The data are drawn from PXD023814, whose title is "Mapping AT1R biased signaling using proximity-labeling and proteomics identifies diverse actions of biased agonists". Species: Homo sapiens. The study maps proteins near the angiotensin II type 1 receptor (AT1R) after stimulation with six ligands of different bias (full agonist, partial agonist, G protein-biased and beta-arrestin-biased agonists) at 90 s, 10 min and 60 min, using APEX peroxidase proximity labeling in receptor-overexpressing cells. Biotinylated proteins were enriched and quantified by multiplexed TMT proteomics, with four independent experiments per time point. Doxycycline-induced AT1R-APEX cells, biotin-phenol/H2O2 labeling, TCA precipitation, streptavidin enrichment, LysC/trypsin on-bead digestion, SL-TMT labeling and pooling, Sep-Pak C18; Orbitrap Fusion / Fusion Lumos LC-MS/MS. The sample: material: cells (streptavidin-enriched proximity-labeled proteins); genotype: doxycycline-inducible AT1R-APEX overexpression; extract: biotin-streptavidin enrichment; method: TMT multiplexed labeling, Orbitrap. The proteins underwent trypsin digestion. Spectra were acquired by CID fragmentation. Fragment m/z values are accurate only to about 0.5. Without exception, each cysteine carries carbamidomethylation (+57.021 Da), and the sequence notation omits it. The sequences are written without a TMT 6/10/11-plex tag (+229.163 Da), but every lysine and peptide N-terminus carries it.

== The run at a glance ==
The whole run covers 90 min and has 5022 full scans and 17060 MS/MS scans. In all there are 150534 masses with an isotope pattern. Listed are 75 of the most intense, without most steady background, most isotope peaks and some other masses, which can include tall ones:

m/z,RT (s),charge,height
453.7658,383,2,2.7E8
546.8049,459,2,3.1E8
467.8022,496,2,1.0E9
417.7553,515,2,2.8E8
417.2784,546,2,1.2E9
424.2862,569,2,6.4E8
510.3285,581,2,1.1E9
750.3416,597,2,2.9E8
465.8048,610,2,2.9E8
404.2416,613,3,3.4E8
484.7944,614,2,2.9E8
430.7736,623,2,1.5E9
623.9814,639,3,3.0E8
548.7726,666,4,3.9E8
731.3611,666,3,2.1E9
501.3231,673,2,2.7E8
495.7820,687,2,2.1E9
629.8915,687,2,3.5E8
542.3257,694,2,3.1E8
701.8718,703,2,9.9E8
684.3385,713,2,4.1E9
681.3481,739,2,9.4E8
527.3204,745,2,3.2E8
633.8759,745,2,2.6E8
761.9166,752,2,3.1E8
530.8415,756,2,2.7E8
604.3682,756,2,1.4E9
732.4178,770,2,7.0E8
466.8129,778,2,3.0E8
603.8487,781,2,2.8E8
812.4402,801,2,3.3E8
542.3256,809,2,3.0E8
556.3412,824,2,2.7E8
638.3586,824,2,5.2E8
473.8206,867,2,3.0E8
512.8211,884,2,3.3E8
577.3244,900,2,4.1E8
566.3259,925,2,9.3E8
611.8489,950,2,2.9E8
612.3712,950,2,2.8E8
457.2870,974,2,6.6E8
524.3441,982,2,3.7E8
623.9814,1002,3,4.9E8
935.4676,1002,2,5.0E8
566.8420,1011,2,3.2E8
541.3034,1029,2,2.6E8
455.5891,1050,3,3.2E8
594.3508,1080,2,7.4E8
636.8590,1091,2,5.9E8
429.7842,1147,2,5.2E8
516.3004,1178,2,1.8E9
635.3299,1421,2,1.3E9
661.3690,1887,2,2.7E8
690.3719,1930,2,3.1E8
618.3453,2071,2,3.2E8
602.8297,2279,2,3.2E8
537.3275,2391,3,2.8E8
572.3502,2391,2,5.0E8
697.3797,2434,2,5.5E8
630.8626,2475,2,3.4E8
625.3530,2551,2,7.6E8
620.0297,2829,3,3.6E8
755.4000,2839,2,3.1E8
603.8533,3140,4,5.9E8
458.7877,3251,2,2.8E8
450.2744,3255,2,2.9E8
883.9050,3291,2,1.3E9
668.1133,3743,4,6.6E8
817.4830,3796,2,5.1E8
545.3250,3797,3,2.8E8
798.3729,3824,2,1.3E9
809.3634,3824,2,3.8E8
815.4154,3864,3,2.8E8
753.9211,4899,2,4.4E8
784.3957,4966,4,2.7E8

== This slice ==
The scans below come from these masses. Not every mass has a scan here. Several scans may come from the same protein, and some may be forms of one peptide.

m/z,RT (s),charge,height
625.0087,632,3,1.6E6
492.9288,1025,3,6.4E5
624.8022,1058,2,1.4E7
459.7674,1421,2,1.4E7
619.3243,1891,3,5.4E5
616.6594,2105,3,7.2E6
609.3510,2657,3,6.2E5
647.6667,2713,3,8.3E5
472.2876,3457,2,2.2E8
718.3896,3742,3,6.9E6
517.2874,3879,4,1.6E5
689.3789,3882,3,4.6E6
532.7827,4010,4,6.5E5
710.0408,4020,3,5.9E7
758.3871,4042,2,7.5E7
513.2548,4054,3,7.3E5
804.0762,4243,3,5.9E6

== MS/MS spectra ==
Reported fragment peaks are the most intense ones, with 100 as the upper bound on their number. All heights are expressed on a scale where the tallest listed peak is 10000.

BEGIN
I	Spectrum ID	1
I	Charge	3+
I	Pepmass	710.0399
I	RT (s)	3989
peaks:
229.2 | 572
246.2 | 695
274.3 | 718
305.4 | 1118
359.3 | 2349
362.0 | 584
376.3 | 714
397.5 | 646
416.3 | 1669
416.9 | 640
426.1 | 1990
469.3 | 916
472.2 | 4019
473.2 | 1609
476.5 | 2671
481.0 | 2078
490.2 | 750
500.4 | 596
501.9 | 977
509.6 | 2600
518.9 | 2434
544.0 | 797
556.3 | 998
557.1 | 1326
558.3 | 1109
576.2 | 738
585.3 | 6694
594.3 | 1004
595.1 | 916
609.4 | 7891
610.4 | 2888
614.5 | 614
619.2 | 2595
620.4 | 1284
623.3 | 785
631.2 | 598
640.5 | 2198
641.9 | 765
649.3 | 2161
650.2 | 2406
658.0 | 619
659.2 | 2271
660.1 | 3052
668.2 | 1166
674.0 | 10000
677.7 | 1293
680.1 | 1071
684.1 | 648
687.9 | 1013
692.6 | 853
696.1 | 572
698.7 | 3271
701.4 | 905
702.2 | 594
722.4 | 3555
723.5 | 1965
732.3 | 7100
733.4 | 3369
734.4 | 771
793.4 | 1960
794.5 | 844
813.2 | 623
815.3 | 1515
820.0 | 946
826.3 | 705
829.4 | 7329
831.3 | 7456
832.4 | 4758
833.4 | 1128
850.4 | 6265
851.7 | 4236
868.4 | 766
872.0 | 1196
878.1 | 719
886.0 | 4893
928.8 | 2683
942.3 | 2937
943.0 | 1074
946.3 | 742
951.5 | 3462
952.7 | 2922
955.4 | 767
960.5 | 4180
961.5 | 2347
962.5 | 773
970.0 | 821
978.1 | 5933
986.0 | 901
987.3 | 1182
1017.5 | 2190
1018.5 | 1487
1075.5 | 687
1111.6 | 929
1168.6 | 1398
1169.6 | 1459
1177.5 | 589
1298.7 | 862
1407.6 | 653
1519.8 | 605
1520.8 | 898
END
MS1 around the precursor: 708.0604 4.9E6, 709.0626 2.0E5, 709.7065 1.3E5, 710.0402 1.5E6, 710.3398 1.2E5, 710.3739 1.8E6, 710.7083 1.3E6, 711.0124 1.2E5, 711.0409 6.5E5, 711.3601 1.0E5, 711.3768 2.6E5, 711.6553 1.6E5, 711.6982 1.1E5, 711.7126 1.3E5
Matches:
1) MEEIVEGCTGALHILAR [firm]
From: Junction plakoglobin (JUP, P14923) (or a close relative)
Peak annotations: y2 at 246.2; y5²⁺ at 305.4; y3 at 359.3; b5²⁺ at 416.3; y8²⁺ at 426.1; y4 at 472.2; y4 M+1 at 473.2; y9²⁺ at 476.5; b2 at 490.2; y10²⁺ at 556.3; y11²⁺ at 585.3; y5 at 609.4; y5 M+1 at 610.4; b3 at 619.2; b3 M+1 at 620.4; y12²⁺ at 649.3; b10-H2O²⁺ at 659.2; b10²⁺ at 668.2; y13²⁺ at 698.7; y6 at 722.4; y6 M+1 at 723.5; b4 at 732.3; b4 M+1 at 733.4; y7 at 793.4; y7 M+1 at 794.5; y15²⁺ or b13-H2O²⁺ at 820.0; b13²⁺ at 829.4; b5 at 831.3; b5 M+1 at 832.4; y8 at 850.4; y9 at 951.5; b6 at 960.5; b6 M+1 at 961.5; b7 at 1017.5; b7 M+1 at 1018.5; y10 at 1111.6; y11 at 1168.6; b8 at 1177.5

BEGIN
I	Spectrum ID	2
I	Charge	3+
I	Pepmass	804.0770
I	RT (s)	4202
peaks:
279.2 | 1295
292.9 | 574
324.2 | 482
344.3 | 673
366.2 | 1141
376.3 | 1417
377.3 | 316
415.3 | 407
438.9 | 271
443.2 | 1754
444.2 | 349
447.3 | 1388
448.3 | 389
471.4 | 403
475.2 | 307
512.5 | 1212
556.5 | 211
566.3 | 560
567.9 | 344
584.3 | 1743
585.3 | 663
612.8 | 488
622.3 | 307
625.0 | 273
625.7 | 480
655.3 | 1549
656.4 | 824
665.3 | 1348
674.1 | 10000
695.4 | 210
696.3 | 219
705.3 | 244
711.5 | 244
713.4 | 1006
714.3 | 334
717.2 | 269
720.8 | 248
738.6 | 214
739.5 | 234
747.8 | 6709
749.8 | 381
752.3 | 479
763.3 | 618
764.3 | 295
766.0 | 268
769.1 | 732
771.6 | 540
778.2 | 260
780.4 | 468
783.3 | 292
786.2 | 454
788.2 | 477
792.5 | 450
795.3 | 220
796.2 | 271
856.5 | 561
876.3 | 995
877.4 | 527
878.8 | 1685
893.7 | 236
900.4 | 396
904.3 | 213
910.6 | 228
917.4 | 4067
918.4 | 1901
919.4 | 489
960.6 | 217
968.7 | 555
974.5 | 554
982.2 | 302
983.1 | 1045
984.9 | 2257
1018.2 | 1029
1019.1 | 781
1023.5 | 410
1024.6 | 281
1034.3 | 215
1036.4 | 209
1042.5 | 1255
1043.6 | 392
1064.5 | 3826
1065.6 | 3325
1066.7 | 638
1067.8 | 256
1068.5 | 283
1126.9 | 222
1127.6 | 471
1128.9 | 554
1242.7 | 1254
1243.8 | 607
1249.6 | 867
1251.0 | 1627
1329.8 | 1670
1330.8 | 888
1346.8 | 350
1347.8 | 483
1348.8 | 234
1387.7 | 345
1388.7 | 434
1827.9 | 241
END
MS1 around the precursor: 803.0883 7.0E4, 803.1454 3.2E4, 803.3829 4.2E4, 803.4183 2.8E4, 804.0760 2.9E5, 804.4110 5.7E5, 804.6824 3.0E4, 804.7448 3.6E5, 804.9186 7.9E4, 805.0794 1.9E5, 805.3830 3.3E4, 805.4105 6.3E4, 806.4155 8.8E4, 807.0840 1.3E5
Matches:
1) NVPDFDFPPEFYEHAK [firm]
From: Guanine nucleotide-binding protein G(s) subunit alpha isoforms short (GNAS, P63092)
Peak annotations: b1 at 344.3; y1 at 376.3; y1 M+1 at 377.3; a2 at 415.3; b2 at 443.2; b2 M+1 at 444.2; y2 at 447.3; y2 M+1 at 448.3; y6²⁺ at 512.5; y3 at 584.3; y3 M+1 at 585.3; b4 at 655.3; b4 M+1 at 656.4; y9-NH3²⁺ or y9-H2O²⁺ at 665.3; y9²⁺ at 674.1; y4-H2O at 695.4; y4 at 713.4; y4 M+1 at 714.3; y10²⁺ at 747.8; y5 at 876.3; y5 M+1 at 877.4; y12²⁺ at 878.8; b6-NH3 at 900.4; b6 at 917.4; b6 M+1 at 918.4; y14²⁺ at 984.9; b15²⁺ at 1018.2; y6 at 1023.5; y6 M+1 at 1024.6; b7 at 1064.5; y8 at 1249.6; y9 at 1346.8; b10 at 1387.7

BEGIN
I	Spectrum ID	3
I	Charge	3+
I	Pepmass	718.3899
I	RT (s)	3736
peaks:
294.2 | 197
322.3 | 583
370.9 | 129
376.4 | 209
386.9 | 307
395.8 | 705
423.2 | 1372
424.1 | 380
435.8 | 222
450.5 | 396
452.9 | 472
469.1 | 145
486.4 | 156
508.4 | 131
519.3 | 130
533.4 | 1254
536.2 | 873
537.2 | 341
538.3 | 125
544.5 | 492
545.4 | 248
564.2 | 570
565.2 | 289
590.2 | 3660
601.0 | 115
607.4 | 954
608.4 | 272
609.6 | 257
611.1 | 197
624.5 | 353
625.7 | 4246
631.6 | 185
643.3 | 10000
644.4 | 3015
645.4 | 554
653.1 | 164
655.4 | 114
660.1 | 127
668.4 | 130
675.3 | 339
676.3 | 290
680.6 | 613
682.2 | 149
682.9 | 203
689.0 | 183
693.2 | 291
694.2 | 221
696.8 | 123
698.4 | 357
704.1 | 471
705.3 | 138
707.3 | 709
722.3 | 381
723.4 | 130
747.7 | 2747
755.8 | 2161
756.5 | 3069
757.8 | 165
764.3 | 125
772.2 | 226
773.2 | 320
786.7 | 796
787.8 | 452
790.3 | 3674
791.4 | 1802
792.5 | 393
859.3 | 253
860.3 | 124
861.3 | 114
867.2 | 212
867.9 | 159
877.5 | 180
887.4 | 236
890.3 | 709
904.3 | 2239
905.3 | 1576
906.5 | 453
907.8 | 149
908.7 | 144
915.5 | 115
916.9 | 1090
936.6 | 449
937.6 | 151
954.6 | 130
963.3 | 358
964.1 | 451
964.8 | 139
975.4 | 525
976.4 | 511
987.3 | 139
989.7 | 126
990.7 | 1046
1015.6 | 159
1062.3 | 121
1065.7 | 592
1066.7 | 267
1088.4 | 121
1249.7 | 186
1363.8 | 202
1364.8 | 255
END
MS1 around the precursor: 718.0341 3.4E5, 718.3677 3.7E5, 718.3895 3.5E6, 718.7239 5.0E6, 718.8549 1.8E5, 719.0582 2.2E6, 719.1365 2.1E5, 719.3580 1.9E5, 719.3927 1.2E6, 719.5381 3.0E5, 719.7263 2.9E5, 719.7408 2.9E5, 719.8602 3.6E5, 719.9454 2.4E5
Matches:
1) SNLVPPVELANPENQFR [firm]
From: Guanine nucleotide-binding protein G(s) subunit alpha isoforms short (GNAS, P63092)
Peak annotations: b8²⁺ at 533.4; y9-NH3²⁺ or y9-H2O²⁺ at 536.2; y4 at 564.2; b9²⁺ at 590.2; b10²⁺ at 625.7; b4 at 643.3; b4 M+1 at 644.4; y5-H2O at 675.3; y5 at 693.2; y12²⁺ at 707.3; y13²⁺ at 755.8; y6-H2O at 772.2; y6 at 790.3; y6 M+1 at 791.4; y7 at 904.3; y7 M+1 at 905.3; b15²⁺ at 916.9; b7 at 936.6; b7 M+1 at 937.6; y8 at 975.4; b8 at 1065.7; b8 M+1 at 1066.7; b11 at 1363.8

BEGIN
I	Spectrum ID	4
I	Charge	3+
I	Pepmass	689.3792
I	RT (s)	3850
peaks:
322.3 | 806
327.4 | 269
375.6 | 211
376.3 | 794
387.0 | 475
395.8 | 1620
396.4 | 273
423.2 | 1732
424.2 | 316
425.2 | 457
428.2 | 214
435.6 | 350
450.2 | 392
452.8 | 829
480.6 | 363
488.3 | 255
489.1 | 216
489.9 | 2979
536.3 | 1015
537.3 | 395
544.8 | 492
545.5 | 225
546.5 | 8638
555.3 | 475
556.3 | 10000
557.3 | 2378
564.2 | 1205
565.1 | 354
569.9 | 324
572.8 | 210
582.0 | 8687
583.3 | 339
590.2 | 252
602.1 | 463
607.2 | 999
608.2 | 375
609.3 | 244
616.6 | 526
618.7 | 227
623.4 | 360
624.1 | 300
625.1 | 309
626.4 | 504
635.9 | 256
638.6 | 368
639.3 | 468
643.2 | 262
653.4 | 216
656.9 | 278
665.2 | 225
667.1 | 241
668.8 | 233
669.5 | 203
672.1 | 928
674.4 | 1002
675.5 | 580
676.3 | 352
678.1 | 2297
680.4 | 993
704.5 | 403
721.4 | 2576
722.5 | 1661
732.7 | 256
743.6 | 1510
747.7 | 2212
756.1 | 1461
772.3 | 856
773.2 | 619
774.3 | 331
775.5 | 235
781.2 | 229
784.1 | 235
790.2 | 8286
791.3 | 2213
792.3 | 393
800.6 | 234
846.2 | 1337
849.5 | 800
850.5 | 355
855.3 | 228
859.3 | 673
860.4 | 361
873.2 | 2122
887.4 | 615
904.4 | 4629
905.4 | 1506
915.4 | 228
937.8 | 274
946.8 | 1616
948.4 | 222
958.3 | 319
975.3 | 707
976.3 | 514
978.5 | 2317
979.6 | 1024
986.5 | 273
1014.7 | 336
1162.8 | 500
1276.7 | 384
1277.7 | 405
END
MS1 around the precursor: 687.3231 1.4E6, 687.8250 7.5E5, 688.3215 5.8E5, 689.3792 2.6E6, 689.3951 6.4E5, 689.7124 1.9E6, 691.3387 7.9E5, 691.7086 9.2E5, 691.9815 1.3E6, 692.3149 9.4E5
Compared with scan 3, this peptide measures about 87.03 Da lighter. Shared peaks include that scan's y4, y6, y7, y8 and y13²⁺. Moved by the same mass, divided by the ion's charge: scan 3's b4 to 556.3 (b3 here), b7 to 849.5 (b6 here), b8 to 978.5 (b7 here), b8²⁺ to 489.9 (b7²⁺ here), b9²⁺ to 546.5 (b8²⁺ here).
Matches:
1) NLVPPVELANPENQFR [firm]
From: Guanine nucleotide-binding protein G(s) subunit alpha isoforms short (GNAS, P63092)
Peak annotations: y2 at 322.3; y6²⁺ at 395.8; y3 at 450.2; y7²⁺ at 452.8; y8²⁺ at 488.3; b7²⁺ at 489.9; y9²⁺ at 544.8; b8²⁺ at 546.5; b3 at 556.3; b3 M+1 at 557.3; y4 at 564.2; y4 M+1 at 565.1; b9²⁺ at 582.0; b4 at 653.4; y13²⁺ at 756.1; y6-H2O at 772.3; y6 at 790.2; y6 M+1 at 791.3; b6 at 849.5; b6 M+1 at 850.5; b14²⁺ at 873.2; y7 at 904.4; y7 M+1 at 905.4; b15²⁺ at 946.8; y8 at 975.3; y8 M+1 at 976.3; b7 at 978.5; b7 M+1 at 979.6; b10 at 1276.7

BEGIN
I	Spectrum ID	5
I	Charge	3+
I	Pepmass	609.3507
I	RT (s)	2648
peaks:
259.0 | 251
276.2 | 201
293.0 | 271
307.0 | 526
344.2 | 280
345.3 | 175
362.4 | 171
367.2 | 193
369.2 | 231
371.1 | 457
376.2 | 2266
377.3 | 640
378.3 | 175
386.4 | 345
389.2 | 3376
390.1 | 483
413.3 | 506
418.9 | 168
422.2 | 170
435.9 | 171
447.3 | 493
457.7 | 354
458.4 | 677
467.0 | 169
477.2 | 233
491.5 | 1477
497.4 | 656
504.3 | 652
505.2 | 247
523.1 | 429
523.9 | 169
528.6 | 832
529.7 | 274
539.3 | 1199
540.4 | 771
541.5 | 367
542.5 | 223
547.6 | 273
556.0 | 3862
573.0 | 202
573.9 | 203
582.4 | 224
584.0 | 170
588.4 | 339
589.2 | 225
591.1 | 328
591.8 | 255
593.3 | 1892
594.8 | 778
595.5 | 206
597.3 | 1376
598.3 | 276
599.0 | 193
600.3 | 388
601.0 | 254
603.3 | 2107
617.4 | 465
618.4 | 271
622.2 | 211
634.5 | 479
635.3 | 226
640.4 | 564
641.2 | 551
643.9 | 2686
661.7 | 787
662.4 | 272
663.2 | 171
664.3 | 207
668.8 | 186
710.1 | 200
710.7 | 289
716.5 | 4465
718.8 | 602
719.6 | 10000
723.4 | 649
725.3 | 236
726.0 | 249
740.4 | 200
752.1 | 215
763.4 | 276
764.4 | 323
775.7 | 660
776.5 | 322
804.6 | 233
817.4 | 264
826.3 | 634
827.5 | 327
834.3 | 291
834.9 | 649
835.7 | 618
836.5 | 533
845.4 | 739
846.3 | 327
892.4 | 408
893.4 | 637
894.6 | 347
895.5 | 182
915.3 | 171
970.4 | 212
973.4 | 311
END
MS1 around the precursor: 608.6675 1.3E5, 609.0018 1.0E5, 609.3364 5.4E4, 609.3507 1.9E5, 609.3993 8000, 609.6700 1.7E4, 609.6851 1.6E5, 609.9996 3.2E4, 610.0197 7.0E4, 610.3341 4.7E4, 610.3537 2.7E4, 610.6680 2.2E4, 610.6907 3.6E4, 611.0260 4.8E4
Matches:
1) RPEQLQEVLDITR [firm]
From: Inositol hexakisphosphate and diphosphoinositol-pentakisphosphate kinase 1 (PPIP5K1, Q6PFW1)
Peak annotations: y2 at 276.2; b1 at 386.4; y3 at 389.2; y3 M+1 at 390.1; b6²⁺ at 491.5; y4 at 504.3; y4 M+1 at 505.2; b7²⁺ at 556.0; p-H2O³⁺ at 603.3; y5 at 617.4; y6 at 716.5; b10²⁺ at 719.6; b4 at 740.4; y7 at 845.4; y7 M+1 at 846.3

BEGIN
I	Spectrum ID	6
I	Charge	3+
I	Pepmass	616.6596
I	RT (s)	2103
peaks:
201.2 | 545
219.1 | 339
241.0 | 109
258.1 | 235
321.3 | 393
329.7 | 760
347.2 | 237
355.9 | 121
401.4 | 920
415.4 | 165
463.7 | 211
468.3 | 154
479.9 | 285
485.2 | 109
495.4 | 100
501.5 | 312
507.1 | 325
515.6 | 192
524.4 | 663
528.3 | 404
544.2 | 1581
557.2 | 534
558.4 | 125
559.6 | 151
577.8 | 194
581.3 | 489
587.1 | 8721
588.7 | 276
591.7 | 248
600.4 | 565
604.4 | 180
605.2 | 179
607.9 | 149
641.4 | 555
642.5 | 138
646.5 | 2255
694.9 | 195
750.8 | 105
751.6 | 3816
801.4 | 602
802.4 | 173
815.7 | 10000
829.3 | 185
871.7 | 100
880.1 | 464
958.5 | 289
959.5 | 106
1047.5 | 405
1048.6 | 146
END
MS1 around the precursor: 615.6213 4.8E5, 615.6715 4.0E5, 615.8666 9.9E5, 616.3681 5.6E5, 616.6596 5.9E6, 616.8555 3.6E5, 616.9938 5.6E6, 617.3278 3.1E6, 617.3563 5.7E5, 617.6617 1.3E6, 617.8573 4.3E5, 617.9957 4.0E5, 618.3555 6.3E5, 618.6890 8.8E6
Matches:
1) NLALCPANHAPLQEA [firm]
From: Junction plakoglobin (JUP, P14923)
Peak annotations: y2 at 219.1; y3 at 347.2; b5²⁺ at 401.4; y10²⁺ at 524.4; b3 at 528.3; y5 at 557.2; y5 M+1 at 558.4; b4 at 641.4; b4 M+1 at 642.5; b10²⁺ at 646.5; b12²⁺ at 751.6; b5 at 801.4; b5 M+1 at 802.4; b13²⁺ at 815.7; b14²⁺ at 880.1; y10 at 1047.5; y10 M+1 at 1048.6

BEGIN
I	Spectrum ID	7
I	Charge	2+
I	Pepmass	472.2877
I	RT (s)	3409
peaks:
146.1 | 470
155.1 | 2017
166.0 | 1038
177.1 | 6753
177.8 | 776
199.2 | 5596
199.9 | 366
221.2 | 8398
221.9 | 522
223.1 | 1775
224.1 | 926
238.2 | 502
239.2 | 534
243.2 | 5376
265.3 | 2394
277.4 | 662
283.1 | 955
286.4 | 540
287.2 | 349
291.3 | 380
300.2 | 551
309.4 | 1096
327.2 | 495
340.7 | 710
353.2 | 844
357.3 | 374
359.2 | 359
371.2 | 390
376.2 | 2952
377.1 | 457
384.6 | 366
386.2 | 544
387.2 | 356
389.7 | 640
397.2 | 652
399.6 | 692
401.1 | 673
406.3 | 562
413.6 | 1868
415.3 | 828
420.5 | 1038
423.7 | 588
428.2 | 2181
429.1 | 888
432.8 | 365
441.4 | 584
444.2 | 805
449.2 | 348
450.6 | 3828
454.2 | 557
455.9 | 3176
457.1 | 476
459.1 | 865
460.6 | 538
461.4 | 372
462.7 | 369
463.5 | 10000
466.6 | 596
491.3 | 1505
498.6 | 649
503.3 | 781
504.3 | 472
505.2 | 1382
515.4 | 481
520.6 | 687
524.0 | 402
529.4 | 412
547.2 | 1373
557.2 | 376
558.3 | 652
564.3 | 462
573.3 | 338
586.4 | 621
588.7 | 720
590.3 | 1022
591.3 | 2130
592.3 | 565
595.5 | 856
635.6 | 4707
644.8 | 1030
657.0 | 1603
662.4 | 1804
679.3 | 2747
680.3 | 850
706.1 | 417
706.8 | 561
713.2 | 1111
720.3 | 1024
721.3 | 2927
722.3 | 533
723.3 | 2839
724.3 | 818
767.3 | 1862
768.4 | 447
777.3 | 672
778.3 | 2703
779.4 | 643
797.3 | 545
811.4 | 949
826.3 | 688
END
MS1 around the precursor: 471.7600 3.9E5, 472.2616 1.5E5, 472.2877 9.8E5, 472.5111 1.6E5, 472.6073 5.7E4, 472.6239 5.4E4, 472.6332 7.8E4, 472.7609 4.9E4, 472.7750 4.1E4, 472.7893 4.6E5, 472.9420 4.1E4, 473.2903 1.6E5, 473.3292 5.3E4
Matches: not identified

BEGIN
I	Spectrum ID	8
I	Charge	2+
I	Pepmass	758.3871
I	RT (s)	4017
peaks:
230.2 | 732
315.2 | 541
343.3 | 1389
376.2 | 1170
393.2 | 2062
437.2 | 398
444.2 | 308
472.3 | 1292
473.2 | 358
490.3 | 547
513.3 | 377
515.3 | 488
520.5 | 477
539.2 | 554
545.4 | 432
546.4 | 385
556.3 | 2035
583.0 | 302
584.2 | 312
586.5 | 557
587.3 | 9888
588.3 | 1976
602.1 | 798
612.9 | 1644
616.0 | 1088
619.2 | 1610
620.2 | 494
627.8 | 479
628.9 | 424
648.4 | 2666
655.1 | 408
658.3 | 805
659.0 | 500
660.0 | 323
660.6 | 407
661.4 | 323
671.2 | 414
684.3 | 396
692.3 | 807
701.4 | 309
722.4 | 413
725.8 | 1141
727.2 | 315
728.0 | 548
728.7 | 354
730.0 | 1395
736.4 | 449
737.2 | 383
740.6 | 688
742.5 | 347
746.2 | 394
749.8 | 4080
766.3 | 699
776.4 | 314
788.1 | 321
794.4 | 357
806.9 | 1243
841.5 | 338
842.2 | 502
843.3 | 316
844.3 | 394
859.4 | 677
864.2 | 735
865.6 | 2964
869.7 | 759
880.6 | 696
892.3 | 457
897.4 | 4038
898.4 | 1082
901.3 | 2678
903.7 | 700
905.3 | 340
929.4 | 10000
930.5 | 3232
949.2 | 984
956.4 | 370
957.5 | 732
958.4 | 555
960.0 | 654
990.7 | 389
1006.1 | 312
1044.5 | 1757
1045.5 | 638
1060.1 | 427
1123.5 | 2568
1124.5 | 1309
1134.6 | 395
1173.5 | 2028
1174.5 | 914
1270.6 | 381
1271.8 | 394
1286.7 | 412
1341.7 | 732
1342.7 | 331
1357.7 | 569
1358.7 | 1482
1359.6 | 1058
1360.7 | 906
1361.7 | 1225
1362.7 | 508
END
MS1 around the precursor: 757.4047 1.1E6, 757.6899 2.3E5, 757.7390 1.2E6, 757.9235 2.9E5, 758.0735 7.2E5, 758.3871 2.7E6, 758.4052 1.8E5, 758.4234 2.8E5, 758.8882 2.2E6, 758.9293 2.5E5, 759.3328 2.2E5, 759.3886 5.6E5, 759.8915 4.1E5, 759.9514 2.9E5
Matches:
1) IEDYFPEFAR [firm]
From: Guanine nucleotide-binding protein G(s) subunit alpha isoforms short (GNAS, P63092)
Peak annotations: a1 at 315.2; b1 at 343.3; y3-NH3 at 376.2; y3 at 393.2; b2 at 472.3; b2 M+1 at 473.2; b3 at 587.3; b3 M+1 at 588.3; y5 at 619.2; y5 M+1 at 620.2; a4 at 722.4; p-H2O²⁺ at 749.8; y6 at 766.3; b5 at 897.4; b5 M+1 at 898.4; y7 at 929.4; y7 M+1 at 930.5; y8 at 1044.5; y8 M+1 at 1045.5; b7 at 1123.5; b7 M+1 at 1124.5; y9 at 1173.5; y9 M+1 at 1174.5; b8 at 1270.6; b9 at 1341.7; b9 M+1 at 1342.7

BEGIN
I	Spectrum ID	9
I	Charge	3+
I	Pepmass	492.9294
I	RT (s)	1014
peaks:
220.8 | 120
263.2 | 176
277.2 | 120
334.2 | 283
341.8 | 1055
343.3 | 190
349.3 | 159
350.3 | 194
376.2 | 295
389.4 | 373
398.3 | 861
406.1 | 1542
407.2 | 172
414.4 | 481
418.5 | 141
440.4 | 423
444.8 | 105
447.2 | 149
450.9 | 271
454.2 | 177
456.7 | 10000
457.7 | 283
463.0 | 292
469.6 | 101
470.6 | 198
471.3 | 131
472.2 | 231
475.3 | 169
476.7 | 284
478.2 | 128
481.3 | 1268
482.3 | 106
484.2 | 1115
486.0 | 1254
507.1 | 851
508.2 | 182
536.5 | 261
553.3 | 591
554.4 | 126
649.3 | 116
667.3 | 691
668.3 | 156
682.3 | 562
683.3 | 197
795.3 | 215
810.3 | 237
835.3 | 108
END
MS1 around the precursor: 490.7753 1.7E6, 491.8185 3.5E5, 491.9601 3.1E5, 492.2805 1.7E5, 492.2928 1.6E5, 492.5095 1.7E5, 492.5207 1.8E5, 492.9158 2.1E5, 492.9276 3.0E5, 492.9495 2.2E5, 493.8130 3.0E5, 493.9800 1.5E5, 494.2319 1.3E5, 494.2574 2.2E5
Matches:
1) LPLEQCTGSSR [firm]
From: Cadherin EGF LAG seven-pass G-type receptor 2 (CELSR2, Q9HCU4)
Peak annotations: y6²⁺ at 334.2; b4²⁺ at 341.8; y7²⁺ at 398.3; y4 at 406.1; y4 M+1 at 407.2; b6-H2O²⁺ at 476.7; b6²⁺ at 486.0; y5 at 507.1; y5 M+1 at 508.2; b7²⁺ at 536.5; b3 at 553.3; b3 M+1 at 554.4; y6 at 667.3; y6 M+1 at 668.3; b4 at 682.3; b4 M+1 at 683.3; y7 at 795.3; b5 at 810.3

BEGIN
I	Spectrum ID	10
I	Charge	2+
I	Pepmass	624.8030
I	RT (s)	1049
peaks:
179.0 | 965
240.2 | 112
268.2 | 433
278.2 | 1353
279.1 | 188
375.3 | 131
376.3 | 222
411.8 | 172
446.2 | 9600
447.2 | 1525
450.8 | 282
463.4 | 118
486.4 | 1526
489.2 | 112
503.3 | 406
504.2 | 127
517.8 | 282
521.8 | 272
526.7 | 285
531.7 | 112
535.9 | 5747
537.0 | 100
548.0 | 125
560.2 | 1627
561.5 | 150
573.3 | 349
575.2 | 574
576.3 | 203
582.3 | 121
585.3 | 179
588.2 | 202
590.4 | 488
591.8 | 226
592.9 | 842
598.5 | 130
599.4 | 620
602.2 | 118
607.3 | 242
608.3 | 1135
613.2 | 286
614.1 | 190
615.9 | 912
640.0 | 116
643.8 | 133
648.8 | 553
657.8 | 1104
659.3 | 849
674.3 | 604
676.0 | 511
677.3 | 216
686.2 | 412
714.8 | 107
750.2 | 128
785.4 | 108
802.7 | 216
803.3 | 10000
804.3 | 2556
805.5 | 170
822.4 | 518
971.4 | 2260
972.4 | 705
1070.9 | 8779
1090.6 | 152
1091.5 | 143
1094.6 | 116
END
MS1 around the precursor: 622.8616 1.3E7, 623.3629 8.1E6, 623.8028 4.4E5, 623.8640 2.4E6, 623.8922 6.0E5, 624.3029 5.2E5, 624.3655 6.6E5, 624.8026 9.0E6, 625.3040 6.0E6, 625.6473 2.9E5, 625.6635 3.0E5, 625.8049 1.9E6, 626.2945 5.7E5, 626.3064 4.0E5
Matches:
1) DDITEPAVC [firm]
From: Junction plakoglobin (JUP, P14923)
Peak annotations: y1 at 179.0; y2 at 278.2; y4 at 446.2; y4 M+1 at 447.2; b3 at 573.3; y5 at 575.2; y5 M+1 at 576.3; p-H2O²⁺ at 615.9; b4 at 674.3; b5 at 803.3; b5 M+1 at 804.3; b7 at 971.4; b7 M+1 at 972.4

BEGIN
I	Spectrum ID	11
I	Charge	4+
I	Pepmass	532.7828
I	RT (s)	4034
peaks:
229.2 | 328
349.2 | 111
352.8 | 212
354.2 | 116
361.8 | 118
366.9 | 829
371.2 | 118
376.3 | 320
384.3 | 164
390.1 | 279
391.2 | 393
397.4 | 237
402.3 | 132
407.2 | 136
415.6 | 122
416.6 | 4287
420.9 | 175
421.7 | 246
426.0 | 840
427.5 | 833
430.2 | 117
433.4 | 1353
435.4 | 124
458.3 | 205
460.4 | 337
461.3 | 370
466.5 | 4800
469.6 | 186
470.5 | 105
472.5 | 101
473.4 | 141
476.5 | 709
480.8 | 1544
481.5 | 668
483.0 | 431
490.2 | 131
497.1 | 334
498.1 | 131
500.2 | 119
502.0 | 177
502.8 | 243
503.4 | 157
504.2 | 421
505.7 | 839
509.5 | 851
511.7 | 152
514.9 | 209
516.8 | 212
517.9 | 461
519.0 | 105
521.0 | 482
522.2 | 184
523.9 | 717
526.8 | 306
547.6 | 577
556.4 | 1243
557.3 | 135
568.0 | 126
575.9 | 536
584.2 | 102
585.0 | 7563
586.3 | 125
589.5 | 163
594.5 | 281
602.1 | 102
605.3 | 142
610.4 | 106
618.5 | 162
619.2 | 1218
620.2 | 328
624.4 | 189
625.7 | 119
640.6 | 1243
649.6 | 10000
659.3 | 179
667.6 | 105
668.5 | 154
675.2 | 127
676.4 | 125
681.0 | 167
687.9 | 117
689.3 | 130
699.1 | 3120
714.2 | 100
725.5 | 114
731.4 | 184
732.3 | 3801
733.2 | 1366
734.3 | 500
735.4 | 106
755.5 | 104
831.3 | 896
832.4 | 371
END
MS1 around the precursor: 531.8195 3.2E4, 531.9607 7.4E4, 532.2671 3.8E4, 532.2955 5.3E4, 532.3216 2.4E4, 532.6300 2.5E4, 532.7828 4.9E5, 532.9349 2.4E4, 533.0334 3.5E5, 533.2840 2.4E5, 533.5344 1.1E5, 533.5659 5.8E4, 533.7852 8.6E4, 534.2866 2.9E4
The same neutral mass as scan 1, at another charge. Shared peaks include that scan's b3, b4, b5, y8²⁺, y10²⁺, y11²⁺, y12²⁺ and y13²⁺.
Matches:
1) MEEIVEGCTGALHILAR [firm]
From: Junction plakoglobin (JUP, P14923) (or a close relative)
Peak annotations: y8²⁺ at 426.0; y12³⁺ at 433.4; y13³⁺ at 466.5; b6²⁺ at 480.8; y10²⁺ at 556.4; y11²⁺ at 585.0; b3 at 619.2; b3 M+1 at 620.2; y12-H2O²⁺ or y12-NH3²⁺ at 640.6; y12²⁺ at 649.6; y13²⁺ at 699.1; b4 at 732.3; b4 M+1 at 733.2; b5 at 831.3; b5 M+1 at 832.4

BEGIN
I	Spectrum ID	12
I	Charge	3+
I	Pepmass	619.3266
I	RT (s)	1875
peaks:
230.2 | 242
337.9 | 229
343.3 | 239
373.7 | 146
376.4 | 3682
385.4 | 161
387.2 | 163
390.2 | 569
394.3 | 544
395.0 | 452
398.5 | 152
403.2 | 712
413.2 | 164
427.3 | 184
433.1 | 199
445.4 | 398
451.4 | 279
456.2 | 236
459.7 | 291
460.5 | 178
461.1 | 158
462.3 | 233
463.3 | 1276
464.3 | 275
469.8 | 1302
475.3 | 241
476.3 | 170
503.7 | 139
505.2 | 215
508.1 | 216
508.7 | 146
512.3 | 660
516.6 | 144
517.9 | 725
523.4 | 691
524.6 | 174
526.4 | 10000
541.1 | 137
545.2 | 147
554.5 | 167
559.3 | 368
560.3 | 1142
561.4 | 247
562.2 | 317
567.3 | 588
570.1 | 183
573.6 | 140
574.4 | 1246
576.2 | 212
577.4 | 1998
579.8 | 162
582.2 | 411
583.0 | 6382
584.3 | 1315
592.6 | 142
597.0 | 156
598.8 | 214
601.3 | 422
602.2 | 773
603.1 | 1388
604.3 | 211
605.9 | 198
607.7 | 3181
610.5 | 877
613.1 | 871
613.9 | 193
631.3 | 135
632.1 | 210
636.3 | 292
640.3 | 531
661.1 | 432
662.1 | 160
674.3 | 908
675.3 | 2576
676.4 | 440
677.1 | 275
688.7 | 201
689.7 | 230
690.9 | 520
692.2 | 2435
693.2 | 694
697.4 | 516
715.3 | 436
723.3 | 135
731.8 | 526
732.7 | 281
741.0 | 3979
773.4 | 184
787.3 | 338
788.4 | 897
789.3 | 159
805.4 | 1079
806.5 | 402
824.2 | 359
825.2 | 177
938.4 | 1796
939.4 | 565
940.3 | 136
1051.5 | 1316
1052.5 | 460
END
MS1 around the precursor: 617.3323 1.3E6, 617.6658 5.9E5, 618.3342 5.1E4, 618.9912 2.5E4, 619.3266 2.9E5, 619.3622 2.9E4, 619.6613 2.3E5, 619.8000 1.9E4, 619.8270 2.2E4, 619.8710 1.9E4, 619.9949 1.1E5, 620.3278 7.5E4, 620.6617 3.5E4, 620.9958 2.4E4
Matches:
1) CPSSYNILDNSK [firm]
From: 7-methylguanosine phosphate-specific 5'-nucleotidase (NT5C3B, Q969T7)
Peak annotations: y1 at 376.4; b1 at 390.2; y2 at 463.3; y2 M+1 at 464.3; b6²⁺ at 469.8; b7²⁺ at 526.4; y3-NH3 at 560.3; y3-NH3 M+1 at 561.4; y3 at 577.4; b8²⁺ at 583.0; y4-H2O at 674.3; y4-NH3 at 675.3; y4-NH3 M+1 at 676.4; y4 at 692.2; y4 M+1 at 693.2; b11²⁺ at 741.0; y5-NH3 at 788.4; y5-NH3 M+1 at 789.3; y5 at 805.4; y5 M+1 at 806.5; b6 at 938.4; b6 M+1 at 939.4; b7 at 1051.5; b7 M+1 at 1052.5

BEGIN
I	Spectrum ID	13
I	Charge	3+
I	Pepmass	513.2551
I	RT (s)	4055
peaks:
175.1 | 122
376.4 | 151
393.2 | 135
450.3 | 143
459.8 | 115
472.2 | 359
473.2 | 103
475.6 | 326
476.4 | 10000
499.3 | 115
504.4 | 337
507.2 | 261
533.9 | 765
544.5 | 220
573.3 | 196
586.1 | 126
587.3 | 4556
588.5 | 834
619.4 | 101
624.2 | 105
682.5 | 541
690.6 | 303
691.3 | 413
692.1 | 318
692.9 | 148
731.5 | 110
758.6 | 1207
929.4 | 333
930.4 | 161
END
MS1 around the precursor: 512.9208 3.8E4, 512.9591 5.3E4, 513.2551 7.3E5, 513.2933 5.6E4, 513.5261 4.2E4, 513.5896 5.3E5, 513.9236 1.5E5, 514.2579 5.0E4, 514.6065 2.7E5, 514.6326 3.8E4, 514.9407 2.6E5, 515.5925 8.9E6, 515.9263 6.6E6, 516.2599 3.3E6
Relative to scan 8, this peptide measures about 21.98 Da heavier. Recurring here: scan 8's b2, b3 and y3.
Matches:
1) IEDYFPEFAR with a sodium ion in place of a proton (+21.982 Da); the site is not settled [good]
From: Guanine nucleotide-binding protein G(s) subunit alpha isoforms short (GNAS, P63092)
Peak annotations: y1 at 175.1; y3 at 393.2; b2 at 472.2; b2 M+1 at 473.2; y7²⁺ at 476.4; p-H2O³⁺ at 507.2; y8²⁺ at 533.9; b3 at 587.3; b3 M+1 at 588.5; b9²⁺ at 682.5

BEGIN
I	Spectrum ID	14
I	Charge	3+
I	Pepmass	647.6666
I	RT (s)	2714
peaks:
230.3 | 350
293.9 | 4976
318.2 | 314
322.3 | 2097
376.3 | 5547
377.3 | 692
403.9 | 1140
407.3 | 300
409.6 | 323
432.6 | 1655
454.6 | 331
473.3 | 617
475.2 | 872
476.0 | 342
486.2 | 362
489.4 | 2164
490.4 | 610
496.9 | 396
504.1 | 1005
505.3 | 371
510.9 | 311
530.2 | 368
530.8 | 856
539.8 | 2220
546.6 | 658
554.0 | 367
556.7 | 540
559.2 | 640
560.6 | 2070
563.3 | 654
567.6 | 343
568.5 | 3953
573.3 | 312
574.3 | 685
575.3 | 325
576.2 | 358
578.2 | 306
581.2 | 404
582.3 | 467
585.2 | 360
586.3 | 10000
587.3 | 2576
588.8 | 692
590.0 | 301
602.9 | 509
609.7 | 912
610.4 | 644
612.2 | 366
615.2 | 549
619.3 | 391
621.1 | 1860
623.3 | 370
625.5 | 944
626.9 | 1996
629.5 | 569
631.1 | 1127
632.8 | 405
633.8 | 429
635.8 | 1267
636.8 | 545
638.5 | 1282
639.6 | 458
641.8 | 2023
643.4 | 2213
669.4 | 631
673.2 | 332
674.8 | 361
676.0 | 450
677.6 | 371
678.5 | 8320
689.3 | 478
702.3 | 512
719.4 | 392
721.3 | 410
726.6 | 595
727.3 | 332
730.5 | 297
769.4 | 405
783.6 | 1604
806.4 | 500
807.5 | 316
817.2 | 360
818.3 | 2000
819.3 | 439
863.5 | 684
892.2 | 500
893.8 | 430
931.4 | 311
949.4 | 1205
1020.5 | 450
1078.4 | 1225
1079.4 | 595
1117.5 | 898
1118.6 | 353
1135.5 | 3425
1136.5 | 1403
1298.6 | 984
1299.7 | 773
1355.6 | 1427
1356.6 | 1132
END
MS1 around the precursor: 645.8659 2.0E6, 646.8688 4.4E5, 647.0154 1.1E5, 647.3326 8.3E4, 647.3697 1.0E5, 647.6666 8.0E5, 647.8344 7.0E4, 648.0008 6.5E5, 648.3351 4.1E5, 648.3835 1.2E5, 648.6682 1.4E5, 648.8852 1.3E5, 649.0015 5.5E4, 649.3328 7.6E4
Matches:
1) LGCEEMEGYGPLK [firm]
From: 3-phosphoinositide-dependent protein kinase 1 (PDPK1, O15530) (or a close relative)
Peak annotations: y3²⁺ at 293.9; y4²⁺ at 322.3; y1 at 376.3; y1 M+1 at 377.3; y5²⁺ at 403.9; y6²⁺ at 432.6; b6²⁺ at 475.2; y2 at 489.4; y2 M+1 at 490.4; y7²⁺ at 496.9; b7-H2O²⁺ at 530.8; b7²⁺ at 539.8; b8²⁺ at 568.5; y3 at 586.3; y3 M+1 at 587.3; y4-H2O at 625.5; y9²⁺ at 626.9; p-H2O³⁺ at 641.8; y4 at 643.4; b10²⁺ at 678.5; b4 at 689.3; b12²⁺ at 783.6; b5 at 818.3; b5 M+1 at 819.3; y6 at 863.5; b6-H2O at 931.4; b6 at 949.4; b7 at 1078.4; b7 M+1 at 1079.4; b8-H2O at 1117.5; b8-H2O M+1 at 1118.6; b8 at 1135.5; b8 M+1 at 1136.5; b9 at 1298.6; b9 M+1 at 1299.7; b10 at 1355.6; b10 M+1 at 1356.6

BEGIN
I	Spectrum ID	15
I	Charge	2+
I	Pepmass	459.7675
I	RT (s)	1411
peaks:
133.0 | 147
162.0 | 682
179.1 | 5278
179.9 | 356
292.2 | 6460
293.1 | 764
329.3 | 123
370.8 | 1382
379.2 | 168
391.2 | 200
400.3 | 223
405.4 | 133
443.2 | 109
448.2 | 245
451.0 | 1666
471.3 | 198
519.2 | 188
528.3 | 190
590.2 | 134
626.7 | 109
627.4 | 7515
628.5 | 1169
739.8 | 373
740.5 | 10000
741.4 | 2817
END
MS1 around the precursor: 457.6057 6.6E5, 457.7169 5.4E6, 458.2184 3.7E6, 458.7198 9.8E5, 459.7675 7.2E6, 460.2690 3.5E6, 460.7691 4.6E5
Matches:
1) VAAGVLC [firm]
From: Junction plakoglobin (JUP, P14923) (or a close relative)
Peak annotations: y1-NH3 at 162.0; y1 at 179.1; y2 at 292.2; b1 at 329.3; y3 at 391.2; b2 at 400.3; y4 at 448.2; p-H2O²⁺ at 451.0; b4 at 528.3; b5 at 627.4; b5 M+1 at 628.5; b6 at 740.5; b6 M+1 at 741.4

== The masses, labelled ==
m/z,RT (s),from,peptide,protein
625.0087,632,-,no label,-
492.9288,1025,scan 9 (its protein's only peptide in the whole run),LPLEQCTGSSR,CELSR2 (rests on one peptide)
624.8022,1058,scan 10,DDITEPAVC,JUP
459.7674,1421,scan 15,VAAGVLC,JUP (or a close relative)
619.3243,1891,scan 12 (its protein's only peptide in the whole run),CPSSYNILDNSK,NT5C3B (rests on one peptide)
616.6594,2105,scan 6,NLALCPANHAPLQEA,JUP
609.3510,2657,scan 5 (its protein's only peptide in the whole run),RPEQLQEVLDITR,PPIP5K1 (rests on one peptide)
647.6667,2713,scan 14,LGCEEMEGYGPLK,PDPK1 (or a close relative)
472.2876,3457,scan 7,no label,-
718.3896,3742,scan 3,SNLVPPVELANPENQFR,GNAS
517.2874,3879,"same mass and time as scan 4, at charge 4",NLVPPVELANPENQFR,GNAS
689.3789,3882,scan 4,NLVPPVELANPENQFR,GNAS
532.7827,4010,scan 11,MEEIVEGCTGALHILAR,JUP (or a close relative)
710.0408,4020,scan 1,MEEIVEGCTGALHILAR,JUP (or a close relative)
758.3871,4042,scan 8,IEDYFPEFAR,GNAS
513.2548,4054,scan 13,IEDYFPEFAR with a sodium ion in place of a proton (+21.982 Da); the site is not settled,GNAS
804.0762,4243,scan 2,NVPDFDFPPEFYEHAK,GNAS

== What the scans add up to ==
- Scans 1, 6, 10, 11 and 15: 4 peptides of Junction plakoglobin (JUP, P14923). These scans cover residues 449-457, 507-521, 556-572 and 603-609 of its 745 residues. 2 of the peptides could also come from a close relative.
- Scans 2, 3, 4, 8 and 13: 4 peptides of Guanine nucleotide-binding protein G(s) subunit alpha isoforms short (GNAS, P63092). These scans cover residues 111-127, 136-151 and 308-317 of its 394 residues.